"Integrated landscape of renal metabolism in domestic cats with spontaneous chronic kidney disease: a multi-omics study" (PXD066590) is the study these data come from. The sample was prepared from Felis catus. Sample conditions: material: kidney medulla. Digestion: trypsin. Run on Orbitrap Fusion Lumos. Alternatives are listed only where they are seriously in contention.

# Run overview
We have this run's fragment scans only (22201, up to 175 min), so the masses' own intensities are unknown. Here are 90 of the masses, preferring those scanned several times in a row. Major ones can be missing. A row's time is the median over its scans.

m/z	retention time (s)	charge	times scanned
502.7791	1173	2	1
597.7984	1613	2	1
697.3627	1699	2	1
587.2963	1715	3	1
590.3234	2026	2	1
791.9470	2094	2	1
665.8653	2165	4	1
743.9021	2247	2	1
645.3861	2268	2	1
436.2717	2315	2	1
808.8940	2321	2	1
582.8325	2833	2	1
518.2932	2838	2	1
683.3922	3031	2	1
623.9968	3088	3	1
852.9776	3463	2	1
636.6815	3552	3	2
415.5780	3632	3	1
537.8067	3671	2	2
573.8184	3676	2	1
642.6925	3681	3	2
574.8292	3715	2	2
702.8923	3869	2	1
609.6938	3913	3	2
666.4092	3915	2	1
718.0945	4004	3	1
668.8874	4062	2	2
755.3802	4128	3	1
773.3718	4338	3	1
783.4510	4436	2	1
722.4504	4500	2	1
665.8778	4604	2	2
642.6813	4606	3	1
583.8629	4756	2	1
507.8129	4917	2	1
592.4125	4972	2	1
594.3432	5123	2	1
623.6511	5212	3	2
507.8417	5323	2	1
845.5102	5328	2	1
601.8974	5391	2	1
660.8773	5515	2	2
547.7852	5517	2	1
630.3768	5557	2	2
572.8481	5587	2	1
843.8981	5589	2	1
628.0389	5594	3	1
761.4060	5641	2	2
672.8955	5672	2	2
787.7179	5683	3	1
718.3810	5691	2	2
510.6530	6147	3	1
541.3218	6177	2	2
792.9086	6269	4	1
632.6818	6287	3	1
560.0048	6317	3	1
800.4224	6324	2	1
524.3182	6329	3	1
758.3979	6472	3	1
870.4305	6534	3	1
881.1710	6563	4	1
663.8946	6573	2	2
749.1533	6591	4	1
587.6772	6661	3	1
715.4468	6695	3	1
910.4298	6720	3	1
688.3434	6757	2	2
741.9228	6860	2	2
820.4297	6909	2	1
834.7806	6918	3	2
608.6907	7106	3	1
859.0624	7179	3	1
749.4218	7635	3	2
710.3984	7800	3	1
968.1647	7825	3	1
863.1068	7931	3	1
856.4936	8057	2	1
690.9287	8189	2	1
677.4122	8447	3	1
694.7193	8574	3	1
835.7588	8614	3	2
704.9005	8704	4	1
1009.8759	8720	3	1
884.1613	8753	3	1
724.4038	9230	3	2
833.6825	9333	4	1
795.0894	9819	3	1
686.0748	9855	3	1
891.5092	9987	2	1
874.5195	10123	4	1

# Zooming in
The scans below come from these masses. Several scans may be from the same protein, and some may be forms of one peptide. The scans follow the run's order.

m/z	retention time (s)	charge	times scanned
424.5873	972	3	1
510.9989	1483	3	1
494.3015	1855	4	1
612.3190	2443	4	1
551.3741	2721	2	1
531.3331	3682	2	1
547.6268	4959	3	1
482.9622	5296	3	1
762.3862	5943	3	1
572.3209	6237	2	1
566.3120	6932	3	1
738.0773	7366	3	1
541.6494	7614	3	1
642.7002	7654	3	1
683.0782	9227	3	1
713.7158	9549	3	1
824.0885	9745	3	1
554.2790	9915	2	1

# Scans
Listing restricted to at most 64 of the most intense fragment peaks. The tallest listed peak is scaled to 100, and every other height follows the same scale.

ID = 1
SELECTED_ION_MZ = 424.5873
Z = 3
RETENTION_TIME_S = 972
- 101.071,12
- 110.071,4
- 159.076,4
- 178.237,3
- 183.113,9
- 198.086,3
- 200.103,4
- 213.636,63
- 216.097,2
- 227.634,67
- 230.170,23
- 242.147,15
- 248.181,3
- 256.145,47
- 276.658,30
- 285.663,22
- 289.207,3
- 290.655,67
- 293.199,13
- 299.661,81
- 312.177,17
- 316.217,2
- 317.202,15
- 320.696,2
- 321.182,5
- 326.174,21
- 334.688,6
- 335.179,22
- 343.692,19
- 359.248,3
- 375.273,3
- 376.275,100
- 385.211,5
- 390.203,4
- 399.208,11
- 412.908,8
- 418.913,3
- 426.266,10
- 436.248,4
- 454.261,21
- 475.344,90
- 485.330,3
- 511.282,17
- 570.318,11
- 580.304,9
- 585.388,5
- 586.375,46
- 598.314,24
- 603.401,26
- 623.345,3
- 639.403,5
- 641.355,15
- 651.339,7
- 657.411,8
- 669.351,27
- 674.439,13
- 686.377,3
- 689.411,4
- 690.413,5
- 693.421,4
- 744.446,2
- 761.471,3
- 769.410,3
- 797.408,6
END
Assigned peaks:
376.275	y1
475.344	y2
603.401	y3
674.439	y4
761.471	y5
317.202	b1
454.261	b2
227.634	b2 2+
511.282	b3
256.145	b3 2+
598.314	b4
299.661	b4 2+
669.351	b5
335.179	b5 2+
797.408	b6
399.208	b6 2+
359.248	y1-NH3
585.388	y3-H2O
586.375	y3-NH3
657.411	y4-NH3
744.446	y5-NH3
436.248	b2-H2O
580.304	b4-H2O
290.655	b4-H2O 2+
651.339	b5-H2O
326.174	b5-H2O 2+
390.203	b6-H2O 2+
289.207	a1
426.266	a2
570.318	a4
641.355	a5
769.410	a6
418.913	p-NH3 3+
159.076	int. SA
198.086	int. GSA-H2O
200.103	int. AQ
216.097	int. GSA
101.071	immonium Q
110.071	immonium H
230.170	intact tag
Best match: [+229.1629]-SHGSAQVK[+229.1629] (confidence 0.99)

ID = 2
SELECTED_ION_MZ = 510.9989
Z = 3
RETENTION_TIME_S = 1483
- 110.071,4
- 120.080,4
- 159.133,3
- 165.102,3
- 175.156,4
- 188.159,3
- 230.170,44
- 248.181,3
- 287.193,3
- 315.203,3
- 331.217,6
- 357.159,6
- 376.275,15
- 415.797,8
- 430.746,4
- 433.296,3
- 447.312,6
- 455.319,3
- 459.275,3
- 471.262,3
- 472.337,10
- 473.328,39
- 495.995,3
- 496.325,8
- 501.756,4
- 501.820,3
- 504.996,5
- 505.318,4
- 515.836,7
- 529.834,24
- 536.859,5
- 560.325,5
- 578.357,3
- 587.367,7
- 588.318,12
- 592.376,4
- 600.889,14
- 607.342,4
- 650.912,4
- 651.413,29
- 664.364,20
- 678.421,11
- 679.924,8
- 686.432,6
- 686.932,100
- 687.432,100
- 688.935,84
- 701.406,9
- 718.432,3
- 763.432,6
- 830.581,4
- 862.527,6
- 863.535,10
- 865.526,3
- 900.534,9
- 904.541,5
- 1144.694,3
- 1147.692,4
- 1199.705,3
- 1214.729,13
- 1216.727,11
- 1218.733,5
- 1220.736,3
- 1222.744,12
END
Assigned peaks:
376.275	y1
473.328	y2
830.581	y3
415.797	y3 2+
472.337	y4 2+
536.859	y5 2+
600.889	y6 2+
331.217	b1
459.275	b2
588.318	b3
701.406	b4
529.834	b5 2+
578.357	b6 2+
455.319	y2-H2O
592.376	y6-NH3 2+
560.325	a3
504.996	p-H2O 3+
505.318	p-NH3 3+
230.170	intact tag
Best match: [+229.1629]-TQEIK[+229.1629]PK[+229.1629] (confidence 0.99)

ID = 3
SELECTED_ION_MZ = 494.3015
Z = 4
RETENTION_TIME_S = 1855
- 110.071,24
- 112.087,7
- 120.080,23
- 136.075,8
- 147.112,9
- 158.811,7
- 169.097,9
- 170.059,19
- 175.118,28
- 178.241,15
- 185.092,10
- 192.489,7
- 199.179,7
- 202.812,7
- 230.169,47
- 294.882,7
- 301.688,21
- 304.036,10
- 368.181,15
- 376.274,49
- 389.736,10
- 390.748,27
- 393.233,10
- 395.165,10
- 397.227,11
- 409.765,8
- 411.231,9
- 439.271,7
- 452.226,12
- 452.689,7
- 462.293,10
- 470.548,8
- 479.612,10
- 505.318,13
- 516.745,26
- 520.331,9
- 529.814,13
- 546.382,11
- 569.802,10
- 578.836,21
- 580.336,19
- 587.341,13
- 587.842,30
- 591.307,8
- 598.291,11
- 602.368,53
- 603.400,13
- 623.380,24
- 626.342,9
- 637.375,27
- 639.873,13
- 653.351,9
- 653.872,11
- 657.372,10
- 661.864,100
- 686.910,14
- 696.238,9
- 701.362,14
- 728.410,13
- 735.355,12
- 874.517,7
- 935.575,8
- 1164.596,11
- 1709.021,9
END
Assigned peaks:
376.274	y1
505.318	y2
602.368	y3
301.688	y3 2+
587.842	b7 2+
637.375	b8 2+
686.910	b9 2+
578.836	b7-H2O 2+
230.169	intact tag
Best match: [+229.1629]-SQSTK[+229.1629]PSVVPEK[+229.1629] (confidence 0.90)

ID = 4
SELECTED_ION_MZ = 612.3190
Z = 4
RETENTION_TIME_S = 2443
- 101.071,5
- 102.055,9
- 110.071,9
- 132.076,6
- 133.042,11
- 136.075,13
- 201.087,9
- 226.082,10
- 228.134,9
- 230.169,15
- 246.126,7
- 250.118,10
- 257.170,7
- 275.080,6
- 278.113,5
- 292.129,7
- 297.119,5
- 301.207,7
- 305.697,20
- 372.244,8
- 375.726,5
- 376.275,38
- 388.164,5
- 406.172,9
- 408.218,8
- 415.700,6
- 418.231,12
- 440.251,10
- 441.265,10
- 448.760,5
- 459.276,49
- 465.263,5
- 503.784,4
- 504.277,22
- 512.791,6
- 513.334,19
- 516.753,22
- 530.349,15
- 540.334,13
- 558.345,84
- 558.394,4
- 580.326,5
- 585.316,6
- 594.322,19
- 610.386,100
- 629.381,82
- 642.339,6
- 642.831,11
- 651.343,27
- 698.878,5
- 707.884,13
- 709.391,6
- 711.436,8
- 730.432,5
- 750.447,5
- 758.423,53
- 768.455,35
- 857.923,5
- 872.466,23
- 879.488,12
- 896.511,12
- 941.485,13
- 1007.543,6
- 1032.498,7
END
Assigned peaks:
376.275	y1
513.334	y2
257.170	y2 2+
610.386	y3
305.697	y3 2+
711.436	y4
768.455	y5
896.511	y6
448.760	y6 2+
512.791	y7 2+
594.322	y8 2+
651.343	y9 2+
707.884	y10 2+
301.207	b1
372.244	b2
459.276	b3
558.345	b4
629.381	b5
758.423	b6
872.466	b7
1032.498	b8
750.447	y5-H2O
375.726	y5-H2O 2+
879.488	y6-NH3
440.251	y6-NH3 2+
1007.543	y7-NH3
503.784	y7-H2O 2+
504.277	y7-NH3 2+
585.316	y8-H2O 2+
642.339	y9-H2O 2+
642.831	y9-NH3 2+
698.878	y10-H2O 2+
441.265	b3-H2O
540.334	b4-H2O
530.349	a4
730.432	a6
201.087	int. AE
228.134	int. IN
250.118	int. NY-CO
275.080	int. NC[+57.0215]
278.113	int. NY
292.129	int. YQ
388.164	int. NC[+57.0215]I
406.172	int. NYQ
101.071	immonium Q
102.055	immonium E
110.071	immonium H
133.042	immonium C(cam)
136.075	immonium Y
230.169	intact tag
Best match: [+229.1629]-AASVAENC[+57.0215]INYQQGTPHK[+229.1629] (confidence 0.99)

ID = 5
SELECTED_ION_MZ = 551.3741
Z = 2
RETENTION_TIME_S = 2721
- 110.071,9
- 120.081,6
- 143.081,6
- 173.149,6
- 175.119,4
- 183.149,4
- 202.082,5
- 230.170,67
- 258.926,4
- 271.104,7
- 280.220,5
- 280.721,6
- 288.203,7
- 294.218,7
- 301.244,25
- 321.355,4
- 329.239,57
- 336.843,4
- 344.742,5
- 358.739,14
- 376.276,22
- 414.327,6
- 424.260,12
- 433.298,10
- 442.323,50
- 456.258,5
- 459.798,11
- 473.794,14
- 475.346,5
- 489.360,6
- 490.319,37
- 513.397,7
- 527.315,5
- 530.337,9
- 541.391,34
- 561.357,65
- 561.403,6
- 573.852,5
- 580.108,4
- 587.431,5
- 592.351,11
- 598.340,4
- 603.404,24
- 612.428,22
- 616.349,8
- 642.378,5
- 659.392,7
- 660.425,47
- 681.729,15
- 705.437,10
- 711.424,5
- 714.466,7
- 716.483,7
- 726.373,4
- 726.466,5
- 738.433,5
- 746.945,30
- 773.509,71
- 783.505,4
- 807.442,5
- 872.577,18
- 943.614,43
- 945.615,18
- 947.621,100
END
Assigned peaks:
376.276	y1
433.298	y2
490.319	y3
561.357	y4
660.425	y5
773.509	y6
329.239	b1
442.323	b2
541.391	b3
612.428	b4
726.466	b6
301.244	a1
414.327	a2
513.397	a3
230.170	intact tag
Best match: [+229.1629]-VLVAGGK[+229.1629] (confidence 0.98)

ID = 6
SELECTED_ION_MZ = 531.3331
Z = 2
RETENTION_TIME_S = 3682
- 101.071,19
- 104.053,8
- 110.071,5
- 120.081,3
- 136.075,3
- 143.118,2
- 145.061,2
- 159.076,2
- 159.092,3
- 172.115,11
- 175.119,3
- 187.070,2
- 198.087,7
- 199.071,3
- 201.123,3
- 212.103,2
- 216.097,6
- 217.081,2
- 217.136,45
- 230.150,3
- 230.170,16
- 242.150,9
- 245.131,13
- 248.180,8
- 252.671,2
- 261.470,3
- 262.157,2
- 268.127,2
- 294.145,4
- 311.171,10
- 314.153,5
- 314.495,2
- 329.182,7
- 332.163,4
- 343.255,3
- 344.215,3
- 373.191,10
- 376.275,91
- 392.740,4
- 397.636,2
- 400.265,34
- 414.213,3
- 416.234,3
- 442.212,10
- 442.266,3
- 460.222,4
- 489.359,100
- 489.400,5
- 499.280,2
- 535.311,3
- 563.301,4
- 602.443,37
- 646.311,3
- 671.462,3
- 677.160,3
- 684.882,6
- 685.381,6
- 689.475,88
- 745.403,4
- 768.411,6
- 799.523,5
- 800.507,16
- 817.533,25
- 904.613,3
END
Assigned peaks:
376.275	y1
489.359	y2
602.443	y3
689.475	y4
817.533	y5
245.131	b2
373.191	b3
460.222	b4
671.462	y4-H2O
799.523	y5-H2O
800.507	y5-NH3
400.265	y5-H2O 2+
442.212	b4-H2O
217.136	a2
198.087	int. QS-H2O
201.123	int. SL
216.097	int. QS
242.150	int. LQ
311.171	int. LQS-H2O
329.182	int. LQS
442.266	int. LQSL
101.071	immonium Q
104.053	immonium M
230.170	intact tag
Best match: MLQSLIK[+229.1629] (confidence 0.98)

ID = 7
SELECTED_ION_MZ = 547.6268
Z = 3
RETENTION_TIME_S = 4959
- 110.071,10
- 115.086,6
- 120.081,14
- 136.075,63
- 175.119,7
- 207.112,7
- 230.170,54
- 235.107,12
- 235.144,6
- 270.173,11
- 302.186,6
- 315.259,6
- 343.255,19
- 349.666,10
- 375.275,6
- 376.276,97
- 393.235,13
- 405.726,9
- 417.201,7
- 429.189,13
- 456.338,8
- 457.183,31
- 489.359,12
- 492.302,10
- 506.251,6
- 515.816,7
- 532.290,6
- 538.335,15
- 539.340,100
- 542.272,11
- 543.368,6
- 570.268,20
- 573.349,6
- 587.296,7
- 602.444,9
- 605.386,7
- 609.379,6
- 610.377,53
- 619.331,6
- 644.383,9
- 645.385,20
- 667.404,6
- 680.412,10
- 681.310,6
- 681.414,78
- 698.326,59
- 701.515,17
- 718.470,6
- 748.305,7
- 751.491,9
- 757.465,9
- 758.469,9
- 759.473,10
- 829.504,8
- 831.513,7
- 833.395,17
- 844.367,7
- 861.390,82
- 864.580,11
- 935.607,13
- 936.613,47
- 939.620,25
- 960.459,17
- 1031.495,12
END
Assigned peaks:
376.276	y1
539.340	y2
270.173	y2 2+
610.377	y3
681.414	y4
457.183	b4
570.268	b5
698.326	b6
349.666	b6 2+
861.390	b7
960.459	b8
1031.495	b9
844.367	b7-NH3
235.107	a2
429.189	a4
542.272	a5
833.395	a7
110.071	immonium H
120.081	immonium F
136.075	immonium Y
230.170	intact tag
Best match: DFGHIQYVAAYK[+229.1629] (confidence 0.99)

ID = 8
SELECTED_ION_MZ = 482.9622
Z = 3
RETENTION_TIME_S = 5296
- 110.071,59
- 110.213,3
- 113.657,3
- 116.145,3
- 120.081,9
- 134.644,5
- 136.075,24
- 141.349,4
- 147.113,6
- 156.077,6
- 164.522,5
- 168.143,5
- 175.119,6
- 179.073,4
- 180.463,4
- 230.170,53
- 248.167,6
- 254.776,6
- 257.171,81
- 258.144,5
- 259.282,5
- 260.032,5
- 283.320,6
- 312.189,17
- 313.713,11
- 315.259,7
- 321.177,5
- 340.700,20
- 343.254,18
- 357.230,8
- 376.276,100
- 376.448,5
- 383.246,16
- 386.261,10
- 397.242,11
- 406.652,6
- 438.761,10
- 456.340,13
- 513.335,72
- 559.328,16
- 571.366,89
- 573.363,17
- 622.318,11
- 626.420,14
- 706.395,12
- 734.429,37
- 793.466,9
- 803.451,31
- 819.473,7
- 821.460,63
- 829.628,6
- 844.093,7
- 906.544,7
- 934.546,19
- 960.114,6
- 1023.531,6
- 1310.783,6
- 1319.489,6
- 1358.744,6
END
Assigned peaks:
376.276	y1
513.335	y2
257.171	y2 2+
626.420	y3
313.713	y3 2+
357.230	y4 2+
438.761	y5 2+
343.254	b1
456.340	b2
571.366	b3
734.429	b4
821.460	b5
934.546	b6
803.451	b5-H2O
315.259	a1
793.466	a5
906.544	a6
110.071	immonium H
136.075	immonium Y
230.170	intact tag
Best match: [+229.1629]-LLDYSLHK[+229.1629] (confidence 0.99)

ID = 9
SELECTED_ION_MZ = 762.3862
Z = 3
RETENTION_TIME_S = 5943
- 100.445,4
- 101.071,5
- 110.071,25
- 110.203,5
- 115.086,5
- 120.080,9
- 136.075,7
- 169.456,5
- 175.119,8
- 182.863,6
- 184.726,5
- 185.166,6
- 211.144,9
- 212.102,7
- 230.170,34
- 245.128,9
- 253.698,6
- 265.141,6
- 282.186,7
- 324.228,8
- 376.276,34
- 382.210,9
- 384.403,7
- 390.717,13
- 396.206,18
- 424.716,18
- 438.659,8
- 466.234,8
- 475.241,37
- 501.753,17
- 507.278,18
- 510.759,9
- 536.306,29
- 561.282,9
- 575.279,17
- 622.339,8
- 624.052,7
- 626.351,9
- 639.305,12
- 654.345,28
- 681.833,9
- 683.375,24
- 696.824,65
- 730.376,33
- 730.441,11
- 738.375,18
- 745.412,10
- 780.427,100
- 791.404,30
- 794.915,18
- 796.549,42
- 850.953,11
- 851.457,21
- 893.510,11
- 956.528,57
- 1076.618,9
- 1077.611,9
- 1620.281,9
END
Assigned peaks:
376.276	y1
536.306	y2
683.375	y3
780.427	y4
390.717	y4 2+
893.510	y5
507.278	b2
654.345	b3
791.404	b4
396.206	b4 2+
424.716	b5 2+
475.241	b6 2+
510.759	b7 2+
575.279	b8 2+
639.305	b9 2+
696.824	b10 2+
466.234	b6-H2O 2+
501.753	b7-H2O 2+
626.351	a3
211.144	int. LP
245.128	int. PF
101.071	immonium Q
110.071	immonium H
120.080	immonium F
136.075	immonium Y
230.170	intact tag
Best match: [+229.1629]-YNFHGTAEQDLPFC[+57.0215]K[+229.1629] (confidence 0.99)

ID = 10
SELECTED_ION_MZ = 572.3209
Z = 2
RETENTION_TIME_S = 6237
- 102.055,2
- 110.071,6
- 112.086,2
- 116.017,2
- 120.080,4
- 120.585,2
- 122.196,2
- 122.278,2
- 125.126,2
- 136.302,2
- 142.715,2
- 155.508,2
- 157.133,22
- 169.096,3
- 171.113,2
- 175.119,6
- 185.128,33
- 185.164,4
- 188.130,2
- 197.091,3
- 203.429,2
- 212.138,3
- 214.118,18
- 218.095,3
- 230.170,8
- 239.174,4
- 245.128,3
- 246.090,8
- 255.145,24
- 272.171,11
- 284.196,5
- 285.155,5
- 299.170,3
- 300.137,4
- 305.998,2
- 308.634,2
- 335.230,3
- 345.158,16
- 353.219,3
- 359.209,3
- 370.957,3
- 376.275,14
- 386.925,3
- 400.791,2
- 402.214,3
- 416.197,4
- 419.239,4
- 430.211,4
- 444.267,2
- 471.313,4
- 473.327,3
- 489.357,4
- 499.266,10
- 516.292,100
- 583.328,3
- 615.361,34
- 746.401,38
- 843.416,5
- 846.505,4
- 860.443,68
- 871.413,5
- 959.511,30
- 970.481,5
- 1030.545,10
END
Assigned peaks: no assignments
Best match: none found

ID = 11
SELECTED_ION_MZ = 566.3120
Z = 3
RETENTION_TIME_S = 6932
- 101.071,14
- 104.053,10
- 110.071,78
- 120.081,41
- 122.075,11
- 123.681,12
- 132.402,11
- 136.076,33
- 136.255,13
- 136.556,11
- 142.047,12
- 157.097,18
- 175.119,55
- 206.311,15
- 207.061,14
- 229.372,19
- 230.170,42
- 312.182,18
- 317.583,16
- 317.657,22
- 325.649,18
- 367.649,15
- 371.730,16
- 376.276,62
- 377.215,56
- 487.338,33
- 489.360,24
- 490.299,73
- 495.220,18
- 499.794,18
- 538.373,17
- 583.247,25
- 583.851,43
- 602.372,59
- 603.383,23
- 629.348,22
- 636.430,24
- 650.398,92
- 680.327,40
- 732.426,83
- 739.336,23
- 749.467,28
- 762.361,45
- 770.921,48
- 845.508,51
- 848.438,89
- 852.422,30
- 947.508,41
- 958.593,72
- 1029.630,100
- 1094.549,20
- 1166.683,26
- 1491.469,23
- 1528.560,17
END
Assigned peaks:
175.119	y1
377.215	y3
490.299	y4
603.383	y5
732.426	y6
845.508	y7
958.593	y8
1029.630	y9
1166.683	y10
583.851	y10 2+
770.921	y14 2+
157.097	b2
739.336	b8
852.422	b9
1094.549	b11
325.649	b7-H2O 2+
110.071	immonium H
Best match: GVGTSEHALIEILTTR (confidence 0.99)

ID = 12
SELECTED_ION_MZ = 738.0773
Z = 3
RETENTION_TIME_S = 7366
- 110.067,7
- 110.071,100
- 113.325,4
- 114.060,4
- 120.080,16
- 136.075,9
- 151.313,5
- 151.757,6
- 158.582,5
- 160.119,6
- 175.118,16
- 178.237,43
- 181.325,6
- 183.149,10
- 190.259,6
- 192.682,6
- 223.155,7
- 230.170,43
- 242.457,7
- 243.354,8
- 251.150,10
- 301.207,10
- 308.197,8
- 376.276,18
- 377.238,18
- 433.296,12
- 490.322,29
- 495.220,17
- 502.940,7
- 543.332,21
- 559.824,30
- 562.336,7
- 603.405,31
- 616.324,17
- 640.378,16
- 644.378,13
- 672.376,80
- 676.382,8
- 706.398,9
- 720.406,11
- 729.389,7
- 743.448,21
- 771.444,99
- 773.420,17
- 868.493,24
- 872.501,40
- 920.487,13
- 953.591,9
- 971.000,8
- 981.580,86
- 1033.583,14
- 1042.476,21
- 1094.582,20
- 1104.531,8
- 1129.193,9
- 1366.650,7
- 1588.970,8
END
Assigned peaks:
175.118	y1
640.378	y6
1094.582	y10
616.324	y11 2+
301.207	b1
543.332	b3
672.376	b4
771.444	b5
868.493	b6
981.580	b7
559.824	b8 2+
158.582	y3-NH3 2+
720.406	y7-NH3
729.389	b11-H2O 2+
644.378	a4
743.448	a5
953.591	a7
223.155	int. IH-CO
251.150	int. IH
308.197	int. PPL
495.220	int. HIED
110.071	immonium H
230.170	intact tag
Best match: [+229.1629]-ALEEVPIHIEDPPLPSAR (confidence 0.99)

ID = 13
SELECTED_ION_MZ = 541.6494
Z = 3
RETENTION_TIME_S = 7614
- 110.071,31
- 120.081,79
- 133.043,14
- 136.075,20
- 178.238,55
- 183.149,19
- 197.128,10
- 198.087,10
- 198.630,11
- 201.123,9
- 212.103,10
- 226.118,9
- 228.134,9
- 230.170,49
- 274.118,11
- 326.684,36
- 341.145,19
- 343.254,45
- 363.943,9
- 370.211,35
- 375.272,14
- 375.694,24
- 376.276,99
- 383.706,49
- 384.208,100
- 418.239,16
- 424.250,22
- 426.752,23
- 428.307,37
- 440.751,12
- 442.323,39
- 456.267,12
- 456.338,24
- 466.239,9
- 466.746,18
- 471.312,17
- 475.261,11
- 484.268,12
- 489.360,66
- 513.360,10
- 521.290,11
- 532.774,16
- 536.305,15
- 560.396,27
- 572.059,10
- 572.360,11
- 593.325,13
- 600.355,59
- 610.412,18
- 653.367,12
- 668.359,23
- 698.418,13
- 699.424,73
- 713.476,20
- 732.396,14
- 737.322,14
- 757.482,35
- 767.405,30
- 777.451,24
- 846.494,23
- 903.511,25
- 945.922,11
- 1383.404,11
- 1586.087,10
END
Assigned peaks:
376.276	y1
489.360	y2
560.396	y3
777.451	y5
343.254	b1
471.312	b2
600.355	b3
699.424	b4
846.494	b5
903.511	b6
572.360	a3
120.081	immonium F
133.043	immonium C(cam)
230.170	intact tag
Best match: [+229.1629]-LQEVFGC[+57.0215]AIK[+229.1629] (confidence 0.99)

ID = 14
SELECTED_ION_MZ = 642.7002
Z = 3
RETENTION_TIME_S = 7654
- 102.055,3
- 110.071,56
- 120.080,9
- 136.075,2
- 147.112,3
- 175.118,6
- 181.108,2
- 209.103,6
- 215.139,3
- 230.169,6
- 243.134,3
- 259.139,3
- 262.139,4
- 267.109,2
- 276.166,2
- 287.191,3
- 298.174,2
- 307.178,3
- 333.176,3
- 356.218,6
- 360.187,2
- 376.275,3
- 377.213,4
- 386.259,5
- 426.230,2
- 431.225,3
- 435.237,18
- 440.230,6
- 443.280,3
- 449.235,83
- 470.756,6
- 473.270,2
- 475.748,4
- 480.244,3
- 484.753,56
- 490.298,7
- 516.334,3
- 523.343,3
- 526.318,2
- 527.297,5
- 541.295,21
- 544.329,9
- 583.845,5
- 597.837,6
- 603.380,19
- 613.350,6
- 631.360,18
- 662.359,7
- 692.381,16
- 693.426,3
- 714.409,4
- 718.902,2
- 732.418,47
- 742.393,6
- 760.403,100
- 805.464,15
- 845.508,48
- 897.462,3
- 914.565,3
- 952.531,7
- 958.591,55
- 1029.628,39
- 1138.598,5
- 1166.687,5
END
Against scan 11, this peptide measures about 229.16 Da heavier. Recurring here: scan 11's y4, y5, y6, y7, y8, y9, y10 and y10 2+. Moved by the same mass: scan 11's b2 to 386.259.
Assigned peaks:
175.118	y1
276.166	y2
377.213	y3
490.298	y4
603.380	y5
732.418	y6
845.508	y7
958.591	y8
1029.628	y9
1166.687	y10
583.845	y10 2+
287.191	b1
386.259	b2
443.280	b3
544.329	b4
631.360	b5
760.403	b6
897.462	b7
449.235	b7 2+
484.753	b8 2+
541.295	b9 2+
597.837	b10 2+
662.359	b11 2+
718.902	b12 2+
259.139	y2-NH3
360.187	y3-NH3
473.270	y4-NH3
714.409	y6-H2O
526.318	b4-H2O
613.350	b5-H2O
742.393	b6-H2O
440.230	b7-H2O 2+
475.748	b8-H2O 2+
516.334	a4
181.108	int. HA-CO
209.103	int. HA
215.139	int. LT
243.134	int. IE
267.109	int. EH
356.218	int. LIE
102.055	immonium E
110.071	immonium H
230.169	intact tag
Best match: [+229.1629]-GVGTSEHALIEILTTR (confidence 0.99)

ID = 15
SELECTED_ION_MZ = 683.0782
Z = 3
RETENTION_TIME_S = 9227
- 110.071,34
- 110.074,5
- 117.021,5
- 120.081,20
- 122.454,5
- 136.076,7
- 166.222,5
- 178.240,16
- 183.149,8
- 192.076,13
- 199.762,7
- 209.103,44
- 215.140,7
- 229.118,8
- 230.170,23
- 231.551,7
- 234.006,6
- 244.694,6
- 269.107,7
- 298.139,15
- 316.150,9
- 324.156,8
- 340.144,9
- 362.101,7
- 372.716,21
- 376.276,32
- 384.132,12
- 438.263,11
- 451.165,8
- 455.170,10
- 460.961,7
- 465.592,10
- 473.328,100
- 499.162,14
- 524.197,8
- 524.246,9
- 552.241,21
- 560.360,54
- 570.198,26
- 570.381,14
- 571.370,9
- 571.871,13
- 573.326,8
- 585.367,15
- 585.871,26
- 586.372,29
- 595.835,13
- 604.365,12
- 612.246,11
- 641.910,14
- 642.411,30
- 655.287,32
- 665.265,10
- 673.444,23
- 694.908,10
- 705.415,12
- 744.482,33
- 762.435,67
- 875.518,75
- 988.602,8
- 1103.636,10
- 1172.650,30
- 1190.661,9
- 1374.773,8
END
Assigned peaks:
376.276	y1
473.328	y2
560.360	y3
673.444	y4
744.482	y5
604.365	b3
705.415	b4
762.435	b5
875.518	b6
988.602	b7
1103.636	b8
1190.661	b9
1374.773	b11
1172.650	b9-H2O
229.118	int. ID
298.139	int. IDS-H2O
316.150	int. IDS
120.081	immonium F
230.170	intact tag
Best match: [+229.1629]-QFVTGIIDSLAISPK[+229.1629] (confidence 0.99)

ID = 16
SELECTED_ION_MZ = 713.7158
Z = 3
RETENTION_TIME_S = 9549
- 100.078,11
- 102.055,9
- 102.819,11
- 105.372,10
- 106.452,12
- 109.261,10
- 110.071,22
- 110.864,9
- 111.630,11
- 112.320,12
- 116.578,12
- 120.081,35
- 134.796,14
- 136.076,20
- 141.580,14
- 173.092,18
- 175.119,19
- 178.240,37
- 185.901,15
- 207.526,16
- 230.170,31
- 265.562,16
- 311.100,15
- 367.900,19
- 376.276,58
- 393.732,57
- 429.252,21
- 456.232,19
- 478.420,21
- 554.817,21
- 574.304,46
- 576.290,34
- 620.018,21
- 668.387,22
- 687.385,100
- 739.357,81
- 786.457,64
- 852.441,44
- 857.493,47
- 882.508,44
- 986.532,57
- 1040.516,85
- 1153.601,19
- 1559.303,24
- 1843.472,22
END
Assigned peaks:
175.119	y1
576.290	y4
739.357	y5
852.441	y6
1040.516	y8
1153.601	y9
574.304	b4
687.385	b5
786.457	b6
857.493	b7
986.532	b8
102.055	immonium E
136.076	immonium Y
230.170	intact tag
Best match: [+229.1629]-GASELVAELSTLYQC[+57.0215]IR (confidence 0.99)

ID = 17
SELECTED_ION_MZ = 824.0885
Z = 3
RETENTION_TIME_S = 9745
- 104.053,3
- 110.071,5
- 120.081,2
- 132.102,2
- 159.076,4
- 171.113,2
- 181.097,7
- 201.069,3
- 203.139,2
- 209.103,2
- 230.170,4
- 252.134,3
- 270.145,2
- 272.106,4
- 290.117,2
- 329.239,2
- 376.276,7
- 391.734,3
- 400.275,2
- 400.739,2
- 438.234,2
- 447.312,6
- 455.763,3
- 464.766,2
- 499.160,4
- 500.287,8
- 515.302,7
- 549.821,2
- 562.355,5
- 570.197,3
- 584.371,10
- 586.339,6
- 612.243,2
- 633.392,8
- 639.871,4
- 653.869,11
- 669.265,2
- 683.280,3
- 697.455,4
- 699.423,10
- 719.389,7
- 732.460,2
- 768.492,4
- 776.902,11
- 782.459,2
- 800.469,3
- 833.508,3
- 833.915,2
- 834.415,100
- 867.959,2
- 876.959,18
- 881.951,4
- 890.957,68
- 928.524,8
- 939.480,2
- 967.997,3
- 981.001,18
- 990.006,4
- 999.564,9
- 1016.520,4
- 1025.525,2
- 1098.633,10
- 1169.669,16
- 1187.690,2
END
Assigned peaks:
132.102	y1
203.139	y2
329.239	b1
400.275	b2
515.302	b3
586.339	b4
699.423	b5
800.469	b6
928.524	b7
999.564	b8
1098.633	b9
1169.669	b10
653.869	b11 2+
719.389	b12 2+
776.902	b13 2+
834.415	b14 2+
890.957	b15 2+
939.480	b16 2+
990.006	b17 2+
1025.525	b18 2+
782.459	b6-H2O
881.951	b15-H2O 2+
981.001	b17-H2O 2+
1016.520	b18-H2O 2+
159.076	int. SA
171.113	int. AV
209.103	int. AH
252.134	int. PTA-H2O
270.145	int. PTA
272.106	int. AMS-H2O
290.117	int. AMS
499.160	int. HMDD
104.053	immonium M
110.071	immonium H
230.170	intact tag
Best match: [+229.1629]-VADALTQAVAHMDDLPTAMSAL (confidence 0.99)

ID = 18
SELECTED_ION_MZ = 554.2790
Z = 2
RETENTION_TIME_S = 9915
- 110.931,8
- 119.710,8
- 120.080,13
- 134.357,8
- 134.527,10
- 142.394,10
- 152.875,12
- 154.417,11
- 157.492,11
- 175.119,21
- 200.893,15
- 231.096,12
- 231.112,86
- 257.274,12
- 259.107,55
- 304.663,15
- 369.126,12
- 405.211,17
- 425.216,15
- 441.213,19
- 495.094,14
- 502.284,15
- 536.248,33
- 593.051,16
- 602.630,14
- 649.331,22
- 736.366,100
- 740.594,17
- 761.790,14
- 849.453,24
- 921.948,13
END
Assigned peaks: no assignments
Best match: not identified

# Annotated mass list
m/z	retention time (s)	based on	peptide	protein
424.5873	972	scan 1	[+229.1629]-SHGSAQVK[+229.1629]	HBA (or a close relative)
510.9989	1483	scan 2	[+229.1629]-TQEIK[+229.1629]PK[+229.1629]	CAST
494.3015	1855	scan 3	[+229.1629]-SQSTK[+229.1629]PSVVPEK[+229.1629]	CAST
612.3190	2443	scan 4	[+229.1629]-AASVAENC[+57.0215]INYQQGTPHK[+229.1629]	LXN
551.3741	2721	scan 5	[+229.1629]-VLVAGGK[+229.1629]	AGXT
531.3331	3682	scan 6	MLQSLIK[+229.1629]	ATP5MJ
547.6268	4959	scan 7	DFGHIQYVAAYK[+229.1629]	MFGE8
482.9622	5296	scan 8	[+229.1629]-LLDYSLHK[+229.1629]	CNPY3
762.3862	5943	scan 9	[+229.1629]-YNFHGTAEQDLPFC[+57.0215]K[+229.1629]	CSK
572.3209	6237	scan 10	unlabelled	-
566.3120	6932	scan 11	GVGTSEHALIEILTTR	ANXA3
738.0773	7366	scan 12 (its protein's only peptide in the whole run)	[+229.1629]-ALEEVPIHIEDPPLPSAR	CARMIL1 (rests on one peptide)
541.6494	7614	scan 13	[+229.1629]-LQEVFGC[+57.0215]AIK[+229.1629]	WWC1
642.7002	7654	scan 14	[+229.1629]-GVGTSEHALIEILTTR	ANXA3
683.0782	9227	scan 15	[+229.1629]-QFVTGIIDSLAISPK[+229.1629]	MATN2
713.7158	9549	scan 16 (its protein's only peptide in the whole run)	[+229.1629]-GASELVAELSTLYQC[+57.0215]IR	NELFCD (rests on one peptide)
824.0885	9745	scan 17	[+229.1629]-VADALTQAVAHMDDLPTAMSAL	HBA (or a close relative)
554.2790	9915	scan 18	unlabelled	-

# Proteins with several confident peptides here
- Scans 1 and 17: 2 peptides of Hemoglobin subunit alpha (HBA, P07405). These scans cover residues 49-56 and 62-83 of its 141 residues.
- Scans 2 and 3: 2 peptides of Calpastatin (CAST, A0ABI7WUM1). These scans cover residues 122-133 and 135-141 of its 799 residues.